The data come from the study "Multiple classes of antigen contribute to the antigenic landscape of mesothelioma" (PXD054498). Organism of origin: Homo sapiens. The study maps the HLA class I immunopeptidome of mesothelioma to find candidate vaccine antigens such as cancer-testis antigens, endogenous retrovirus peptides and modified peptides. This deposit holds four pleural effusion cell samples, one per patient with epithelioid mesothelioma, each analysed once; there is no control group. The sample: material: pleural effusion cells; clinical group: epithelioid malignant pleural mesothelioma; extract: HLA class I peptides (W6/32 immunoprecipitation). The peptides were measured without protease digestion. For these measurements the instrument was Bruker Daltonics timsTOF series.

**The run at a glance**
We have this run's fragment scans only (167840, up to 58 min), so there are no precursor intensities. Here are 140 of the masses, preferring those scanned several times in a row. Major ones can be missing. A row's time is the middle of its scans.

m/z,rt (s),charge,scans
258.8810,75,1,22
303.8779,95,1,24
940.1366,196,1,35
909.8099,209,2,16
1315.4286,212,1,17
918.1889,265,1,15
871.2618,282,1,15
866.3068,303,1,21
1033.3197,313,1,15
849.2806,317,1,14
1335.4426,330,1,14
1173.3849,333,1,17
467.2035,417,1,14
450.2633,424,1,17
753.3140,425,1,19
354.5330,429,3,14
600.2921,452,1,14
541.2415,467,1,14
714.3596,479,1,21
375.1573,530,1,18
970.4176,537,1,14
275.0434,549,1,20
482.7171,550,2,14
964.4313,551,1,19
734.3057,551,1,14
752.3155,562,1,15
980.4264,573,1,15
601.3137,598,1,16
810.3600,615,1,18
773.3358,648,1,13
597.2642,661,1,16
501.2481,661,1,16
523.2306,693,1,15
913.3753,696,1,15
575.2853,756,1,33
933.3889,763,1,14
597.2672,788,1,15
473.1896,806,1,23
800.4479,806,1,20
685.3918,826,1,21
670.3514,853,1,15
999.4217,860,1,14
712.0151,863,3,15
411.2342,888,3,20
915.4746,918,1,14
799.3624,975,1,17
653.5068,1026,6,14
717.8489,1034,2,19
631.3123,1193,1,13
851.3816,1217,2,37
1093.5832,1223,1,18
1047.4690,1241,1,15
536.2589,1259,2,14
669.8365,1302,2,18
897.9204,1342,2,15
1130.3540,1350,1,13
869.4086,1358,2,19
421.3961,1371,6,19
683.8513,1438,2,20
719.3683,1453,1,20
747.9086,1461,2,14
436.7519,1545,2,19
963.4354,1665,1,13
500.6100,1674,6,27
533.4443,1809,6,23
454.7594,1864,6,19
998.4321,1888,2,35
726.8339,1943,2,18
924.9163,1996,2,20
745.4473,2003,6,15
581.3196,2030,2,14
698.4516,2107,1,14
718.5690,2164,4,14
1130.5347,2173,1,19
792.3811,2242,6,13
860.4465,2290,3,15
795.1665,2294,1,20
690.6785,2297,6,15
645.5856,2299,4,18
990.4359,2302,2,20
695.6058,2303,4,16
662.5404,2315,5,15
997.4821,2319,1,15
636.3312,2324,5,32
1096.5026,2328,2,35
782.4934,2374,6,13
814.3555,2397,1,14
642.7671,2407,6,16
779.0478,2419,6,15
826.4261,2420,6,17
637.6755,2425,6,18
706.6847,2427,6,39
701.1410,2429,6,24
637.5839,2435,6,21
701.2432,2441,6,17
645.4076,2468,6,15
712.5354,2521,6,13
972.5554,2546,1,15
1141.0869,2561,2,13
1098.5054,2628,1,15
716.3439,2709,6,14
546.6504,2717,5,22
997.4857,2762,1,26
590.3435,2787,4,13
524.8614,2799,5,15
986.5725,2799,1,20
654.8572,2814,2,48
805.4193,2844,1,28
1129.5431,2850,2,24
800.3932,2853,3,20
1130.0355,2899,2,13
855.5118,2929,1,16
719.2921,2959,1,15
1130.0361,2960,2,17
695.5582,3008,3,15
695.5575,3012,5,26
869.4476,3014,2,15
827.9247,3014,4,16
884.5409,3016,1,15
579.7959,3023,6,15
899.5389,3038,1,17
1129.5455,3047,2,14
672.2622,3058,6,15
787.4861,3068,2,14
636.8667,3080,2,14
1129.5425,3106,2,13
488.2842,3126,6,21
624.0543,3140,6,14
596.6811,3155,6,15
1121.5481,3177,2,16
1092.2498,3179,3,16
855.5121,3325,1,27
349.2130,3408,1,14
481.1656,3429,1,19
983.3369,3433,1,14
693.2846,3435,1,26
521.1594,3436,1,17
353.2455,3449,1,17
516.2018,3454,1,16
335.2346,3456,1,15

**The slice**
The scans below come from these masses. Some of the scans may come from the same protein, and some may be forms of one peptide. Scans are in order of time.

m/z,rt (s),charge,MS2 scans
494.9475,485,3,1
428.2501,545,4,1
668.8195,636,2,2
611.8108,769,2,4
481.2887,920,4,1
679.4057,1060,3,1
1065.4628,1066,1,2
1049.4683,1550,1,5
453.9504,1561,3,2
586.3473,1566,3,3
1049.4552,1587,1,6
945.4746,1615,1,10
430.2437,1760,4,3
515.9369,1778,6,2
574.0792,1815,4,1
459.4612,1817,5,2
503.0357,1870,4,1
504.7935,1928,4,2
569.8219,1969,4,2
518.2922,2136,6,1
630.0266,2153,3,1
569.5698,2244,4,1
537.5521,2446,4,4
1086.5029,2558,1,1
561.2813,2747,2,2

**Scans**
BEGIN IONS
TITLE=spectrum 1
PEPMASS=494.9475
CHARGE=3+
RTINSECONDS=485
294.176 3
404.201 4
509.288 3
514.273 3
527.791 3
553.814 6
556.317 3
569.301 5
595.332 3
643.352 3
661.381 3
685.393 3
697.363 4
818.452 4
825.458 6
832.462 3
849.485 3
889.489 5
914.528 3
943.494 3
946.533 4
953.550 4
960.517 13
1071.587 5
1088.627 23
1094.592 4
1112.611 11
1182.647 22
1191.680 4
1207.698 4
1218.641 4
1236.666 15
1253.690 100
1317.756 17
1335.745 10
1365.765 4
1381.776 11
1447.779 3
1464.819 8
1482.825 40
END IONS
What it could be: {"TKAAGTKKQFQKF": "99%"}
Source protein: Small ribosomal subunit protein uS17 (RPS11, P62280)
Annotation: 294.176 y2, 569.301 y4, 697.363 y5, 825.458 y6, 953.550 y7, 527.791 y8++, 556.317 y9++, 1182.647 y10, 1253.690 y11, 1381.776 y12, 914.528 b9, 595.332 b11++, 1317.756 b12, 1094.592 y9-NH3, 1236.666 y11-NH3, 1482.825 precursor

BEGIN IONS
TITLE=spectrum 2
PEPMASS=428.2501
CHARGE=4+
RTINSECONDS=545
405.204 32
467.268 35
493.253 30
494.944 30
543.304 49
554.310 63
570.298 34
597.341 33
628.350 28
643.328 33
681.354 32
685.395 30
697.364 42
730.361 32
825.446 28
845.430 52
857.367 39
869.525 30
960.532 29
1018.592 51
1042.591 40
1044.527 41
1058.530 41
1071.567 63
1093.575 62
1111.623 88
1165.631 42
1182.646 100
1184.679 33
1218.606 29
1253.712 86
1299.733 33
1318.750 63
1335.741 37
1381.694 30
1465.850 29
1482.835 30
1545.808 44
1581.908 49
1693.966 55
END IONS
Relative to scan 1, the neutral mass is about 227.15 Da heavier. The peaks in common include that scan's y5, y6, y10 and y11.
What it could be: {"KVTKAAGTKKQFQKF": "99%"}
Source protein: Small ribosomal subunit protein uS17 (RPS11, P62280)
Annotation: 697.364 y5, 825.446 y6, 1111.623 y9, 1182.646 y10, 1253.712 y11, 1482.835 y13, 494.944 y13+++, 1581.908 y14, 405.204 y3-NH3, 1093.575 y9-H2O, 1165.631 y10-NH3, 1465.850 y13-NH3

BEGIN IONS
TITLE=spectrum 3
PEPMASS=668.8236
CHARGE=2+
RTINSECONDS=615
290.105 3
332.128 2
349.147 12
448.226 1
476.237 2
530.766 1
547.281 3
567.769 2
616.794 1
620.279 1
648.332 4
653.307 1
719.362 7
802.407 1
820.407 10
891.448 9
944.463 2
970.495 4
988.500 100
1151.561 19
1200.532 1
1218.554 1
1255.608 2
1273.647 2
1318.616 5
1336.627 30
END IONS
What it could be: {"NAYPATATAATER": "99%"}
Source protein: AT-rich interactive domain-containing protein 1A (ARID1A, O14497)
Annotation: 476.237 y4, 547.281 y5, 648.332 y6, 719.362 y7, 820.407 y8, 891.448 y9, 988.500 y10, 1151.561 y11, 349.147 b3, 802.407 y8-H2O, 970.495 y10-H2O, 567.769 y11-NH3++, 332.128 b3-NH3, 1336.627 precursor

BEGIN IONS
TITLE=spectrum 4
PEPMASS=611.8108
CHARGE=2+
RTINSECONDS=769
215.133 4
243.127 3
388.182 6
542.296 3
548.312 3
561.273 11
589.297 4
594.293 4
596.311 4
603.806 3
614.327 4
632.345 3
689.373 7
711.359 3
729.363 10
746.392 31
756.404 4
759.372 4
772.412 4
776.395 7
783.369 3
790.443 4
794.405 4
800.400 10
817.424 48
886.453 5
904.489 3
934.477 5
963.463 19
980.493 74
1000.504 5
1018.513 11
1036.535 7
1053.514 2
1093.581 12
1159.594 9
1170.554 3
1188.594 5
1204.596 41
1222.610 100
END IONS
What it could be: {"EIYAGKKNNW": "99%"}
Source protein: BRISC and BRCA1-A complex member 2 (BABAM2, Q9NXR7)
Annotation: 561.273 y4, 689.373 y5, 746.392 y6, 817.424 y7, 980.493 y8, 1093.581 y9, 243.127 b2, 790.443 b7, 904.489 b8, 1018.513 b9, 729.363 y6-NH3, 800.400 y7-NH3, 963.463 y8-NH3, 388.182 b3-H2O, 772.412 b7-H2O, 886.453 b8-H2O, 1000.504 b9-H2O, 215.133 a2, 1222.610 precursor

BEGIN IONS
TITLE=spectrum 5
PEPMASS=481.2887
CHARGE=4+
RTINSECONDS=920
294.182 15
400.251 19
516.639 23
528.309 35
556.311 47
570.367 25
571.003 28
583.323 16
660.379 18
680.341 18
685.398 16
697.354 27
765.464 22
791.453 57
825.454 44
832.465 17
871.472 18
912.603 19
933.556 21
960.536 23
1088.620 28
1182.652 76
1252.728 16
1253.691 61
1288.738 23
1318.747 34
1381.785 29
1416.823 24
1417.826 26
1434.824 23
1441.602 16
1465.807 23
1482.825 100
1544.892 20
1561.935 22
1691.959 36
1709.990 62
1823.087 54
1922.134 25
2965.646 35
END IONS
Compared with scan 2, this peptide measures about 212.15 Da heavier. The peaks in common include that scan's y5, y6, y10, y11 and y13.
What it could be: {"VLKVTKAAGTKKQFQKF": "99%"}
Source protein: Small ribosomal subunit protein uS17 (RPS11, P62280)
Annotation: 294.182 y2, 697.354 y5, 825.454 y6, 556.311 y9++, 1182.652 y10, 1253.691 y11, 1381.785 y12, 1482.825 y13, 791.453 y14++, 1709.990 y15, 1823.087 y16, 680.341 y5-NH3, 583.323 y10-NH3++, 1465.807 y13-NH3, 1691.959 y15-H2O, 1922.134 precursor, 400.251 internal-VTKA

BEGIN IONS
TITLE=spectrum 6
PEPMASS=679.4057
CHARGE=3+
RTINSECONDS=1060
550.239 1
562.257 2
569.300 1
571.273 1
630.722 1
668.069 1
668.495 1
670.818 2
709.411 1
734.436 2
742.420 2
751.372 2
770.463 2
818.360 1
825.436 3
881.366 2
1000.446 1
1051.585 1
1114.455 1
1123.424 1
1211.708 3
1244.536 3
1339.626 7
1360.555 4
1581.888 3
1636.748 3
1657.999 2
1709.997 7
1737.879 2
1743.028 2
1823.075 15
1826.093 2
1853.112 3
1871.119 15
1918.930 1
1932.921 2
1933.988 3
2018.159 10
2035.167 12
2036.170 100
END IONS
Against scan 5, the neutral mass is about 114.07 Da heavier. Shared peaks include scan 5's y6, y15 and y16.
What it could be: {"NVLKVTKAAGTKKQFQKF": "90%"}
Source protein: Small ribosomal subunit protein uS17 (RPS11, P62280)
Annotation: 569.300 y4, 825.436 y6, 1581.888 y14, 1709.997 y15, 1823.075 y16, 1211.708 b12, 734.436 b14++, 1743.028 b16, 1871.119 b17, 1853.112 b17-H2O, 2036.170 precursor

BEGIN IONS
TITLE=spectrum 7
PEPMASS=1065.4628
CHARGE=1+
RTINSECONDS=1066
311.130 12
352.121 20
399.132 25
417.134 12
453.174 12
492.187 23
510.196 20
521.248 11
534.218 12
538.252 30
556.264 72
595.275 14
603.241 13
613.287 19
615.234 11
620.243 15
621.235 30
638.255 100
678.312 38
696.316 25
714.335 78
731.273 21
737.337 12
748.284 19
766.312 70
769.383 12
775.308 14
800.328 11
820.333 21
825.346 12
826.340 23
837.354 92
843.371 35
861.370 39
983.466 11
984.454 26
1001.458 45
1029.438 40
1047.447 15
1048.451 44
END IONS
What it could be: {"EVAQQGTM[+15.9949]W": "99%"}
Source protein: AT-rich interactive domain-containing protein 1A (ARID1A, O14497)
Annotation: 453.174 y3, 510.196 y4, 638.255 y5, 766.312 y6, 837.354 y7, 556.264 b5, 613.287 b6, 714.335 b7, 861.370 b8, 492.187 y4-H2O, 620.243 y5-H2O, 621.235 y5-NH3, 538.252 b5-H2O, 595.275 b6-H2O, 696.316 b7-H2O, 1001.458 precursor-CH4SO, 1047.447 precursor-H2O

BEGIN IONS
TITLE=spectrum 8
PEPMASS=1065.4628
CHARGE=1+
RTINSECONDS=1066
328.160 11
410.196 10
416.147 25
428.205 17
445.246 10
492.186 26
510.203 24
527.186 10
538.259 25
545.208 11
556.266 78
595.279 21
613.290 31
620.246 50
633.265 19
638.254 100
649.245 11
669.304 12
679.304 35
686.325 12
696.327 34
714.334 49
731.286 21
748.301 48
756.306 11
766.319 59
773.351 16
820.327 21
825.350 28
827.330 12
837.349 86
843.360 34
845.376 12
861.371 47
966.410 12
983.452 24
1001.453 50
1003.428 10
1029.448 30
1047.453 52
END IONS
The same precursor as scan 7 and at about the same time. Shared peaks include that scan's b5, b6, b7, b8, y4, y5, y6 and y7.
What it could be: {"EVAQQGTM[+15.9949]W": "99%"}
Source protein: AT-rich interactive domain-containing protein 1A (ARID1A, O14497)
Annotation: 510.203 y4, 638.254 y5, 766.319 y6, 837.349 y7, 428.205 b4, 556.266 b5, 613.290 b6, 714.334 b7, 861.371 b8, 492.186 y4-H2O, 620.246 y5-H2O, 748.301 y6-H2O, 773.351 y7-CH4SO, 820.327 y7-NH3, 410.196 b4-H2O, 538.259 b5-H2O, 595.279 b6-H2O, 696.327 b7-H2O, 843.360 b8-H2O, 1001.453 precursor-CH4SO, 1047.453 precursor-H2O, 328.160 internal-AQQ

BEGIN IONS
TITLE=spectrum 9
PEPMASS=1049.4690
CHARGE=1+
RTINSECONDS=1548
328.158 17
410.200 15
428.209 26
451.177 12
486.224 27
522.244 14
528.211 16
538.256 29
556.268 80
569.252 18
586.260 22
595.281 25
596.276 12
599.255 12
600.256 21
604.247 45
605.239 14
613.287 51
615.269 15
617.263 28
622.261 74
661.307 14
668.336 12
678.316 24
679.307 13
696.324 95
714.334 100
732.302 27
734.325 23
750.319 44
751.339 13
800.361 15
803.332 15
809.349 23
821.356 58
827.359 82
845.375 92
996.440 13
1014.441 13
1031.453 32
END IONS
Compared with scan 7, the neutral mass is about 15.99 Da lighter. Shared peaks include that scan's b5, b6 and b7. Shifted by that mass: that scan's b8 to 845.375, y5 to 622.261, y6 to 750.319, y7 to 821.356.
What it could be: {"EVAQQGTMW": "99%"}
Source protein: AT-rich interactive domain-containing protein 1A (ARID1A, O14497)
Annotation: 622.261 y5, 750.319 y6, 821.356 y7, 428.209 b4, 556.268 b5, 613.287 b6, 714.334 b7, 845.375 b8, 604.247 y5-H2O, 605.239 y5-NH3, 732.302 y6-H2O, 410.200 b4-H2O, 538.256 b5-H2O, 595.281 b6-H2O, 696.324 b7-H2O, 827.359 b8-H2O, 1031.453 precursor-H2O, 328.158 internal-AQQ, 596.276 b6-H2O M+1

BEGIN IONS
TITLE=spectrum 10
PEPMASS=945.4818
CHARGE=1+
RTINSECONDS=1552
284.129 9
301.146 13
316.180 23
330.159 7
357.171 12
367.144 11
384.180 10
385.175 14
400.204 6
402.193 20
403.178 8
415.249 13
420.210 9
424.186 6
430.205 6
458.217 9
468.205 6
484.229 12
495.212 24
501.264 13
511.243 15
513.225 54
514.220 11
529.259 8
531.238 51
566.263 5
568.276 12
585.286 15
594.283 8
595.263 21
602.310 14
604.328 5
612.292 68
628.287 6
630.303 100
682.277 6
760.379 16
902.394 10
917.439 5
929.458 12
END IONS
What it could be: {"ATQTEVPSL": "70%", "ETATQVPSL": "20%"}
Another sequence also explains some of the peaks.
Annotation (top candidate): 316.180 y3, 415.249 y4, 301.146 b3, 402.193 b4, 531.238 b5, 630.303 b6, 384.180 b4-H2O, 513.225 b5-H2O, 612.292 b6-H2O, 602.310 a6, 330.159 internal-TEV, 458.217 internal-QTEV, 514.220 b5-H2O M+1

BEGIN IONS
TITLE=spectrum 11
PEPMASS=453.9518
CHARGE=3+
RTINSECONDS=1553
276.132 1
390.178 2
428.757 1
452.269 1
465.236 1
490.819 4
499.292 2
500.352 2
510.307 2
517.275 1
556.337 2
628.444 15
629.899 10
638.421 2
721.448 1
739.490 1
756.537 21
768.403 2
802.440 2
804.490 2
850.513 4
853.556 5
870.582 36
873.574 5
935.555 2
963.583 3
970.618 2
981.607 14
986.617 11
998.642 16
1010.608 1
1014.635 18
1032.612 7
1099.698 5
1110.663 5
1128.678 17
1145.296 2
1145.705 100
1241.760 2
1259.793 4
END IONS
What it could be: {"TIFQNKKRVLL": "99%"}
Source protein: Small ribosomal subunit protein uS17 (RPS11, P62280)
Annotation: 500.352 y4, 628.444 y5, 756.537 y6, 870.582 y7, 998.642 y8, 1145.705 y9, 629.899 y10++, 853.556 y7-NH3, 981.607 y8-NH3, 1128.678 y9-NH3, 1241.760 y10-NH3, 276.132 internal-FQ, 390.178 internal-FQN, 499.292 internal-QNKK

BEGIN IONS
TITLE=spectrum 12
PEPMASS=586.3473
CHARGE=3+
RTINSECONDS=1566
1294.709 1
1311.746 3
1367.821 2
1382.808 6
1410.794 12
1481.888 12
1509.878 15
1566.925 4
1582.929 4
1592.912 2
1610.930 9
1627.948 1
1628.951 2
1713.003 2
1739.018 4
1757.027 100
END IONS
What it could be: {"TGNVSIRGRILSGVVTK": "90%"}
Source protein: Small ribosomal subunit protein uS17 (RPS11, P62280)
Annotation: 1311.746 b13, 1410.794 b14, 1509.878 b15, 1610.930 b16, 1367.821 y13-H2O, 1294.709 b13-NH3, 1592.912 b16-H2O, 1382.808 a14, 1481.888 a15, 1582.929 a16, 1757.027 precursor

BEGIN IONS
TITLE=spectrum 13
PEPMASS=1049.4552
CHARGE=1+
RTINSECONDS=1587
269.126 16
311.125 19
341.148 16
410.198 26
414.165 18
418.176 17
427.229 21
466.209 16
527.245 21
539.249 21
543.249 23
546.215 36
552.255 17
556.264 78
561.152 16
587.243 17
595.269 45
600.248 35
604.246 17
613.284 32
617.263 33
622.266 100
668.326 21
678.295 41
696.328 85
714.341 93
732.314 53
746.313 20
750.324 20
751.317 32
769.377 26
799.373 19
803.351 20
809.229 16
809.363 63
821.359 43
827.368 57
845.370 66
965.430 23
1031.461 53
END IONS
Same precursor as scan 9. Shared peaks include scan 9's b5, b6, b7, b8, y5, y6 and y7.
What it could be: {"EVAQQGTMW": "99%"}
Source protein: AT-rich interactive domain-containing protein 1A (ARID1A, O14497)
Annotation: 622.266 y5, 750.324 y6, 821.359 y7, 556.264 b5, 613.284 b6, 714.341 b7, 845.370 b8, 604.246 y5-H2O, 732.314 y6-H2O, 803.351 y7-H2O, 410.198 b4-H2O, 539.249 b5-NH3, 595.269 b6-H2O, 696.328 b7-H2O, 827.368 b8-H2O, 1031.461 precursor-H2O, 418.176 internal-QGTM, 427.229 internal-VAQQ

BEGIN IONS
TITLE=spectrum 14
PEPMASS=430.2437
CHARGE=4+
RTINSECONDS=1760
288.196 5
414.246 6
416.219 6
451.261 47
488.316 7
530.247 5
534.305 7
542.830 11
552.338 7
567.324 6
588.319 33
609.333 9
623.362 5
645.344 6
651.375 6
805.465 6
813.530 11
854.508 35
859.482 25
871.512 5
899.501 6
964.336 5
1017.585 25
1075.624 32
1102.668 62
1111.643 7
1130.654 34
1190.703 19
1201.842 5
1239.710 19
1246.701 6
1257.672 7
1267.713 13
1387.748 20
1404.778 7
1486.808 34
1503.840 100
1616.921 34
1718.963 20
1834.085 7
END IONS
What it could be: {"TIVIRRDYLHYIR": "90%"}
Source protein: Small ribosomal subunit protein uS17 (RPS11, P62280)
Annotation: 288.196 y2, 451.261 y3, 588.319 y4, 1404.778 y10, 1503.840 y11, 1616.921 y12, 854.508 b7, 1130.654 b9, 1267.713 b10, 1387.748 y10-NH3, 1486.808 y11-NH3, 1102.668 a9, 1239.710 a10, 859.482 precursor++

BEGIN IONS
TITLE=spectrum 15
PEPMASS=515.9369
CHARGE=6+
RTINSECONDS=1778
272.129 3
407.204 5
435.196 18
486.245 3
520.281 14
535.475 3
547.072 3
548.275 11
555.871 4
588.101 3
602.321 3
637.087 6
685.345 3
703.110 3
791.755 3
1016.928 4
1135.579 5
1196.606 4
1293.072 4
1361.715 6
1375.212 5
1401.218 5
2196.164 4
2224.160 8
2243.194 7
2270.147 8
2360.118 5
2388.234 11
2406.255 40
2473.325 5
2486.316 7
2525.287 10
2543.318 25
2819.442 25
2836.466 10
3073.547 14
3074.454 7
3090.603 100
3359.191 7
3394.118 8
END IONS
What it could be: {"RDYLHYIRKYNRFEKRHKNMSVH": "90%"}
Source protein: Small ribosomal subunit protein uS17 (RPS11, P62280)
Annotation: 2243.194 y17, 2406.255 y18, 2543.318 y19, 2819.442 y21, 272.129 b2, 435.196 b3, 548.275 b4, 685.345 b5, 1375.212 b20++, 2836.466 b21, 2388.234 y18-H2O, 2525.287 y19-H2O, 1401.218 y21-H2O++, 2486.316 b18-H2O, 407.204 a3, 520.281 a4, 3090.603 precursor

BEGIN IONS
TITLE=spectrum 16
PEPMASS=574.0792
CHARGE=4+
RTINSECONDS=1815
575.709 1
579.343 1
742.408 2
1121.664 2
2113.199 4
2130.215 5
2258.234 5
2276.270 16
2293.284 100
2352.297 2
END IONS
What it could be: {"QRTIVIRRDYLHYIRKY": "60%"}
Source protein: Small ribosomal subunit protein uS17 (RPS11, P62280), if the peptide is right
Annotation: 579.343 y4, 742.408 y5, 1121.664 b9-NH3, 2293.284 precursor

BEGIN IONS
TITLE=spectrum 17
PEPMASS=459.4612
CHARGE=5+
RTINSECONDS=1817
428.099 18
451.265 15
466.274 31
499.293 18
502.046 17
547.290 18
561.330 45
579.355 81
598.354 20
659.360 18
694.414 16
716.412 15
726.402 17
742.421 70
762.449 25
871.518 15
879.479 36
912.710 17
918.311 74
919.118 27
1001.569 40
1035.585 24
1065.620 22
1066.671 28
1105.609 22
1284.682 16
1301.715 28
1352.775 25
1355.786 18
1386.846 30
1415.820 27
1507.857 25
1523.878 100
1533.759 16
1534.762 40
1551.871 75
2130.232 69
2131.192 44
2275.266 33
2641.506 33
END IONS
What it could be: {"QRTIVIRRDYLHYIRKY": "90%"}
Source protein: Small ribosomal subunit protein uS17 (RPS11, P62280)
Annotation: 466.274 y3, 579.355 y4, 742.421 y5, 879.479 y6, 499.293 b4, 598.354 b5, 1301.715 b10, 1551.871 b12, 694.414 b6-NH3, 561.330 b9-NH3++, 1284.682 b10-NH3, 1523.878 a12

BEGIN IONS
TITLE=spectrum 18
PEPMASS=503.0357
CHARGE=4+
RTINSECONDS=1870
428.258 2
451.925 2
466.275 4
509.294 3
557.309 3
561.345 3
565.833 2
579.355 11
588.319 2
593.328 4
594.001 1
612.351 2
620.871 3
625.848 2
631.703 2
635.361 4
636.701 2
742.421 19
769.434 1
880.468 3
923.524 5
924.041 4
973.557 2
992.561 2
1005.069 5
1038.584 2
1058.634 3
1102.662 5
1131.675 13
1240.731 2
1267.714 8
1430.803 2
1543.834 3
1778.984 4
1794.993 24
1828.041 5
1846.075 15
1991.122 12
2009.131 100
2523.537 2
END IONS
Against scan 17, the neutral mass is about 284.16 Da lighter. Shared peaks include scan 17's y3, y4 and y5. Shifted by that mass: scan 17's b12 to 1267.714 (b10 here).
What it could be: {"TIVIRRDYLHYIRKY": "99%"}
Source protein: Small ribosomal subunit protein uS17 (RPS11, P62280)
Annotation: 466.275 y3, 579.355 y4, 742.421 y5, 992.561 y7, 1794.993 y13, 636.701 y14+++, 509.294 b8++, 565.833 b9++, 1267.714 b10, 1430.803 b11, 1543.834 b12, 1828.041 b14, 561.345 y4-H2O, 557.309 b9-NH3++, 625.848 b10-NH3++, 1005.069 precursor++, 2009.131 precursor

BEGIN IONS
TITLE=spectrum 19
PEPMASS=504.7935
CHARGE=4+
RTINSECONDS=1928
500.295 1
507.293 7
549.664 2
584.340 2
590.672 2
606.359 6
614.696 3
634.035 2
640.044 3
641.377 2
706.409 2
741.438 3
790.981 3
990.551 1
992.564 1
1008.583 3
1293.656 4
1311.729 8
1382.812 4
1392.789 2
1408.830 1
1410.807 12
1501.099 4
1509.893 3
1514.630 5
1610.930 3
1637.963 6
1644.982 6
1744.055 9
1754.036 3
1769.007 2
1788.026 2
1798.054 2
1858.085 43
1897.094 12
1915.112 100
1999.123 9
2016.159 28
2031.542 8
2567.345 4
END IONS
Compared with scan 12, the neutral mass is about 259.12 Da heavier. Shared peaks include that scan's b13, b14, b15 and b16.
What it could be: {"TGNVSIRGRILSGVVTKMK": "99%"}
Source protein: Small ribosomal subunit protein uS17 (RPS11, P62280)
Annotation: 507.293 y4, 606.359 y5, 1644.982 y15, 1744.055 y16, 1858.085 y17, 1915.112 y18, 584.340 b11++, 1311.729 b13, 1410.807 b14, 1509.893 b15, 1610.930 b16, 1897.094 y18-H2O, 1392.789 b14-H2O, 1382.812 a14, 500.295 precursor-H2O++++, 1008.583 precursor++, 2016.159 precursor

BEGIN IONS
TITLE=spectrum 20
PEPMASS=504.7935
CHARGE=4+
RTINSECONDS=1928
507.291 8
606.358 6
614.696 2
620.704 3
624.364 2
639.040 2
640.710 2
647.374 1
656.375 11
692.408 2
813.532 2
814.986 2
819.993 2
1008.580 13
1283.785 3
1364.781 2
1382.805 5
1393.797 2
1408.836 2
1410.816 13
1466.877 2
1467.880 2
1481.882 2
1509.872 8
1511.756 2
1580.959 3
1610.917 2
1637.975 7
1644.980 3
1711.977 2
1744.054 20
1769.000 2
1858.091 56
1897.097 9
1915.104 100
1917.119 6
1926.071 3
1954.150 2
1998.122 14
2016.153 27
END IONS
Same precursor as scan 19 and at about the same time. The peaks in common include scan 19's b15, b16, y4, y5, y15, y16, y17 and y18.
What it could be: {"TGNVSIRGRILSGVVTKMK": "90%"}
Source protein: Small ribosomal subunit protein uS17 (RPS11, P62280)
Annotation: 507.291 y4, 606.358 y5, 1644.980 y15, 1744.054 y16, 1858.091 y17, 1915.104 y18, 639.040 y18+++, 656.375 b13++, 1410.816 b14, 1509.872 b15, 1610.917 b16, 1897.097 y18-H2O, 647.374 b13-H2O++, 1382.805 a14, 1481.882 a15, 1008.580 precursor++, 2016.153 precursor

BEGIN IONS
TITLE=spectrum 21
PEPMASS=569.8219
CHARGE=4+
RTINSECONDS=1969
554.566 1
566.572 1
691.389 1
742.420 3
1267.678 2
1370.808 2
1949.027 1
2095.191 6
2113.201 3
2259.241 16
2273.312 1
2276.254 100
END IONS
What it could be: {"[-17.0265]-QRTIVIRRDYLHYIRKY": "60%", "NREKLTLQKSLKRAEAEVY": "5%"}
Another sequence also explains some of the peaks.
Source protein: Small ribosomal subunit protein uS17 (RPS11, P62280), if the peptide is right
Annotation (top candidate): 742.420 y5, 2095.191 b16, 1267.678 b10-NH3, 1949.027 b15-H2O, 2276.254 precursor

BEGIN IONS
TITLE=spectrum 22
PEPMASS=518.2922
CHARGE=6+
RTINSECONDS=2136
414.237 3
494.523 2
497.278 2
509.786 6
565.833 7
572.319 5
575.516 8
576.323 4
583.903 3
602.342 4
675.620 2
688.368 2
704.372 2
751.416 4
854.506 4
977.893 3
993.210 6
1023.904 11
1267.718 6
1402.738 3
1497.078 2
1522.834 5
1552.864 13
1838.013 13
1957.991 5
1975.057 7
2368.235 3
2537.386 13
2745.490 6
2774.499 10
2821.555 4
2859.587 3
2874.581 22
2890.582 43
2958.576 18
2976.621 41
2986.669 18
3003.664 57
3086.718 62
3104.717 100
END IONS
Against scan 18, this peptide measures about 1095.60 Da heavier. Shared peaks include that scan's b9++ and b10. Shifted by that mass: scan 18's y5 to 1838.013 (y13 here), y13 to 2890.582 (y21 here).
What it could be: {"TIVIRRDYLHYIRKYNRFEKRHK": "90%"}
Source protein: Small ribosomal subunit protein uS17 (RPS11, P62280)
Annotation: 1838.013 y13, 1975.057 y14, 2890.582 y21, 3003.664 y22, 854.506 b7, 565.833 b9++, 1267.718 b10, 2537.386 b19, 2821.555 b21, 2958.576 b22, 2774.499 y20-NH3, 2986.669 y22-NH3, 1402.738 b21-NH3++, 1552.864 precursor++, 3104.717 precursor, 414.237 internal-EKR

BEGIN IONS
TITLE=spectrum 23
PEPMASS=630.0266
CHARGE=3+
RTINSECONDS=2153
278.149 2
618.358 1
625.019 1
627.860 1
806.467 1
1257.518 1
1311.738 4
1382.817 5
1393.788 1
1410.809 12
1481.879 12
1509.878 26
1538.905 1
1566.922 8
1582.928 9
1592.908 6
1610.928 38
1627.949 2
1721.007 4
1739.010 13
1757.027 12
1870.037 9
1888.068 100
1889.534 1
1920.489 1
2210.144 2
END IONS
Against scan 19, this peptide measures about 128.09 Da lighter. Shared peaks include scan 19's b13, b14, b15 and b16.
What it could be: {"TGNVSIRGRILSGVVTKM": "90%"}
Source protein: Small ribosomal subunit protein uS17 (RPS11, P62280)
Annotation: 278.149 y2, 627.860 b12++, 1311.738 b13, 1410.809 b14, 1509.878 b15, 1610.928 b16, 1739.010 b17, 1393.788 b14-NH3, 1592.908 b16-H2O, 1721.007 b17-H2O, 1382.817 a14, 1481.879 a15, 1582.928 a16, 1888.068 precursor

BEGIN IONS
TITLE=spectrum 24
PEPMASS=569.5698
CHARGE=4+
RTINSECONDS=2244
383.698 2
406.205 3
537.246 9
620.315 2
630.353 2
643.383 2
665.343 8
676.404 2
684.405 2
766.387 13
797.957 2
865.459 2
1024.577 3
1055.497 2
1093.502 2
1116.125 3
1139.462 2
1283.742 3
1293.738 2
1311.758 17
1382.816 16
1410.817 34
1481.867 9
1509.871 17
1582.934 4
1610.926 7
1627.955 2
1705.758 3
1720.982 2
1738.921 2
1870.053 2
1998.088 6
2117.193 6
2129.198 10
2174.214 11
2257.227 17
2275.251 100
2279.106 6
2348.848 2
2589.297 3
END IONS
Compared with scan 19, the neutral mass is about 259.11 Da heavier. The peaks in common include that scan's b13, b14, b15 and b16. Shifted by that mass: that scan's y4 to 766.387 (y6 here), y5 to 865.459 (y7 here), y17 to 2117.193 (y19 here), y18 to 2174.214 (y20 here).
What it could be: {"TGNVSIRGRILSGVVTKMKMQ": "99%"}
Source protein: Small ribosomal subunit protein uS17 (RPS11, P62280)
Annotation: 406.205 y3, 537.246 y4, 665.343 y5, 766.387 y6, 383.698 y6++, 865.459 y7, 2117.193 y19, 2174.214 y20, 1311.758 b13, 1410.817 b14, 1509.871 b15, 1610.926 b16, 1870.053 b18, 2129.198 b20, 1293.738 b13-H2O, 1720.982 b17-H2O, 1283.742 a13, 1382.816 a14, 1481.867 a15, 1582.934 a16, 2275.251 precursor

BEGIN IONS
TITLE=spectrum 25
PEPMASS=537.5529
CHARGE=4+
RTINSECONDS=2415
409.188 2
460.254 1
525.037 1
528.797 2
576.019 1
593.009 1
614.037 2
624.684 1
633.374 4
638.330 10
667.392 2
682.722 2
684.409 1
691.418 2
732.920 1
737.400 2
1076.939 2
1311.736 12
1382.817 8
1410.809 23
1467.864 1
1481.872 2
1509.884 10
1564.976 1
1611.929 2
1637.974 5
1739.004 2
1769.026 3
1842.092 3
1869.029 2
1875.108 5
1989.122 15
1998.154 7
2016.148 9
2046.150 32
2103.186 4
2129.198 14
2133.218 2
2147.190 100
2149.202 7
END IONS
Compared with scan 24, the neutral mass is about 128.07 Da lighter. The peaks in common include that scan's b13, b14 and b15. Shifted by that mass: that scan's y4 to 409.188 (y3 here), y6 to 638.330 (y5 here), y7 to 737.400 (y6 here), y19 to 1989.122 (y18 here), y20 to 2046.150 (y19 here).
What it could be: {"TGNVSIRGRILSGVVTKMKM": "90%"}
Source protein: Small ribosomal subunit protein uS17 (RPS11, P62280)
Annotation: 409.188 y3, 638.330 y5, 737.400 y6, 1875.108 y17, 1989.122 y18, 2046.150 y19, 682.722 y19+++, 1311.736 b13, 1410.809 b14, 1509.884 b15, 1739.004 b17, 1998.154 b19, 1382.817 a14, 1481.872 a15, 2147.190 precursor, 460.254 internal-VTKM

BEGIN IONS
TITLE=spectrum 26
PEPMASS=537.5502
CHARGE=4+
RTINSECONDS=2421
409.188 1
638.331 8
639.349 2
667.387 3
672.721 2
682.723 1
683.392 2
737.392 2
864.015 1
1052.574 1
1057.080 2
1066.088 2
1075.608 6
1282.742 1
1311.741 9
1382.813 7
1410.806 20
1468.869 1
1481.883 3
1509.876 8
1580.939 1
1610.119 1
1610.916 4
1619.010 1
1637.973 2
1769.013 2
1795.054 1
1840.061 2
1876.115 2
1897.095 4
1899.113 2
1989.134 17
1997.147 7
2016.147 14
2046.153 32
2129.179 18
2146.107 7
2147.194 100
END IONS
Same precursor as scan 25 and at about the same time. Shared peaks include scan 25's b14, b15, y3, y5, y6, y18, y19 and y19+++.
What it could be: {"TGNVSIRGRILSGVVTKMKM": "90%"}
Source protein: Small ribosomal subunit protein uS17 (RPS11, P62280)
Annotation: 409.188 y3, 638.331 y5, 737.392 y6, 1989.134 y18, 2046.153 y19, 682.723 y19+++, 1311.741 b13, 1410.806 b14, 1509.876 b15, 1610.916 b16, 1382.813 a14, 1481.883 a15, 2147.194 precursor

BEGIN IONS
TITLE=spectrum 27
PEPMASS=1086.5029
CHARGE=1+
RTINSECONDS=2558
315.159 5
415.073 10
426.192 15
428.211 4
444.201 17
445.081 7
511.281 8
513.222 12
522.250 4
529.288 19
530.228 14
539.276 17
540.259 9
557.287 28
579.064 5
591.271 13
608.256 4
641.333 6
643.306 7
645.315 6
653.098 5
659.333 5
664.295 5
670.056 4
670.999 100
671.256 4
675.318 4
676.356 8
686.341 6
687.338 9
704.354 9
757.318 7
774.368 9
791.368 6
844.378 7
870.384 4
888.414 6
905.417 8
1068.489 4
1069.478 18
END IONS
What it could be: {"EISNIFSNY": "99%"}
Source protein: ETS-related transcription factor Elf-3 (ELF3, P78545)
Annotation: 530.228 y4, 643.306 y5, 757.318 y6, 844.378 y7, 444.201 b4, 557.287 b5, 704.354 b6, 791.368 b7, 905.417 b8, 426.192 b4-H2O, 539.276 b5-H2O, 540.259 b5-NH3, 686.341 b6-H2O, 687.338 b6-NH3, 774.368 b7-NH3, 888.414 b8-NH3, 529.288 a5, 676.356 a6, 1068.489 precursor-H2O, 1069.478 precursor-NH3, 315.159 internal-ISN

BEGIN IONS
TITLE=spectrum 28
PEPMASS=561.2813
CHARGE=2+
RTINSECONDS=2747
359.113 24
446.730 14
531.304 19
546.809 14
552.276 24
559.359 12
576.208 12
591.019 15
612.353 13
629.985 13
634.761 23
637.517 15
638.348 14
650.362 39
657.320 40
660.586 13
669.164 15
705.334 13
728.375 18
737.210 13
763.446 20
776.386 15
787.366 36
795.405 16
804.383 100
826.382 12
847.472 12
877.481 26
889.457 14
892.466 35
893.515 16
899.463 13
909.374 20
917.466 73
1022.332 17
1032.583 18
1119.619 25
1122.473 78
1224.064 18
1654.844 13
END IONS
What it could be: {"DENIKGFIW": "99%"}
Source protein: Chromodomain-helicase-DNA-binding protein 8 (CHD8, Q9HCK8)
Annotation: 650.362 y5, 763.446 y6, 877.481 y7, 359.113 b3, 657.320 b6, 804.383 b7, 917.466 b8, 899.463 b8-H2O, 776.386 a7, 552.276 precursor-H2O++

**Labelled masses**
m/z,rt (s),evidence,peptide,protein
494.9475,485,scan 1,TKAAGTKKQFQKF,RPS11
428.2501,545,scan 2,KVTKAAGTKKQFQKF,RPS11
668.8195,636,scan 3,NAYPATATAATER,ARID1A
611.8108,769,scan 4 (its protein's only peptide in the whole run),EIYAGKKNNW,BABAM2 (rests on one peptide)
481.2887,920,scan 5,VLKVTKAAGTKKQFQKF,RPS11
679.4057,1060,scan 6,NVLKVTKAAGTKKQFQKF,RPS11
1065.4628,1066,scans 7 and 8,EVAQQGTM[+15.9949]W,ARID1A
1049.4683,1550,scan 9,EVAQQGTMW,ARID1A
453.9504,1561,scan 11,TIFQNKKRVLL,RPS11
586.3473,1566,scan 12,TGNVSIRGRILSGVVTK,RPS11
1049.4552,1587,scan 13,EVAQQGTMW,ARID1A
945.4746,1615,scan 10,ATQTEVPSL (uncertain),-
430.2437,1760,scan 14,TIVIRRDYLHYIR,RPS11
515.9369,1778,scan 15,RDYLHYIRKYNRFEKRHKNMSVH,RPS11
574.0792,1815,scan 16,QRTIVIRRDYLHYIRKY (uncertain),"RPS11, if the peptide is right"
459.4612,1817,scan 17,QRTIVIRRDYLHYIRKY,RPS11
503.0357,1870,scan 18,TIVIRRDYLHYIRKY,RPS11
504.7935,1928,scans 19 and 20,TGNVSIRGRILSGVVTKMK,RPS11
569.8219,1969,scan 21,[-17.0265]-QRTIVIRRDYLHYIRKY (uncertain),"RPS11, if the peptide is right"
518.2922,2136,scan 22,TIVIRRDYLHYIRKYNRFEKRHK,RPS11
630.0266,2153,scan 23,TGNVSIRGRILSGVVTKM,RPS11
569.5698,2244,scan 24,TGNVSIRGRILSGVVTKMKMQ,RPS11
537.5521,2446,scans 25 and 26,TGNVSIRGRILSGVVTKMKM,RPS11
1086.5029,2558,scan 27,EISNIFSNY,ELF3
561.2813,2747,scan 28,DENIKGFIW,CHD8

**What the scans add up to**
- Scans 1, 2, 5, 6, 11, 12, 14, 15, 17, 18, 19, 20, 22, 23, 24, 25 and 26: 15 peptides of Small ribosomal subunit protein uS17 (RPS11, P62280). These scans cover residues 15-25, 63-112 and 141-158 of its 158 residues. Scans 16 and 21 may belong here too.
- Scans 3, 7, 8, 9 and 13: 2 peptides of AT-rich interactive domain-containing protein 1A (ARID1A, O14497). These scans cover residues 1433-1445 and 1490-1498 of its 2285 residues.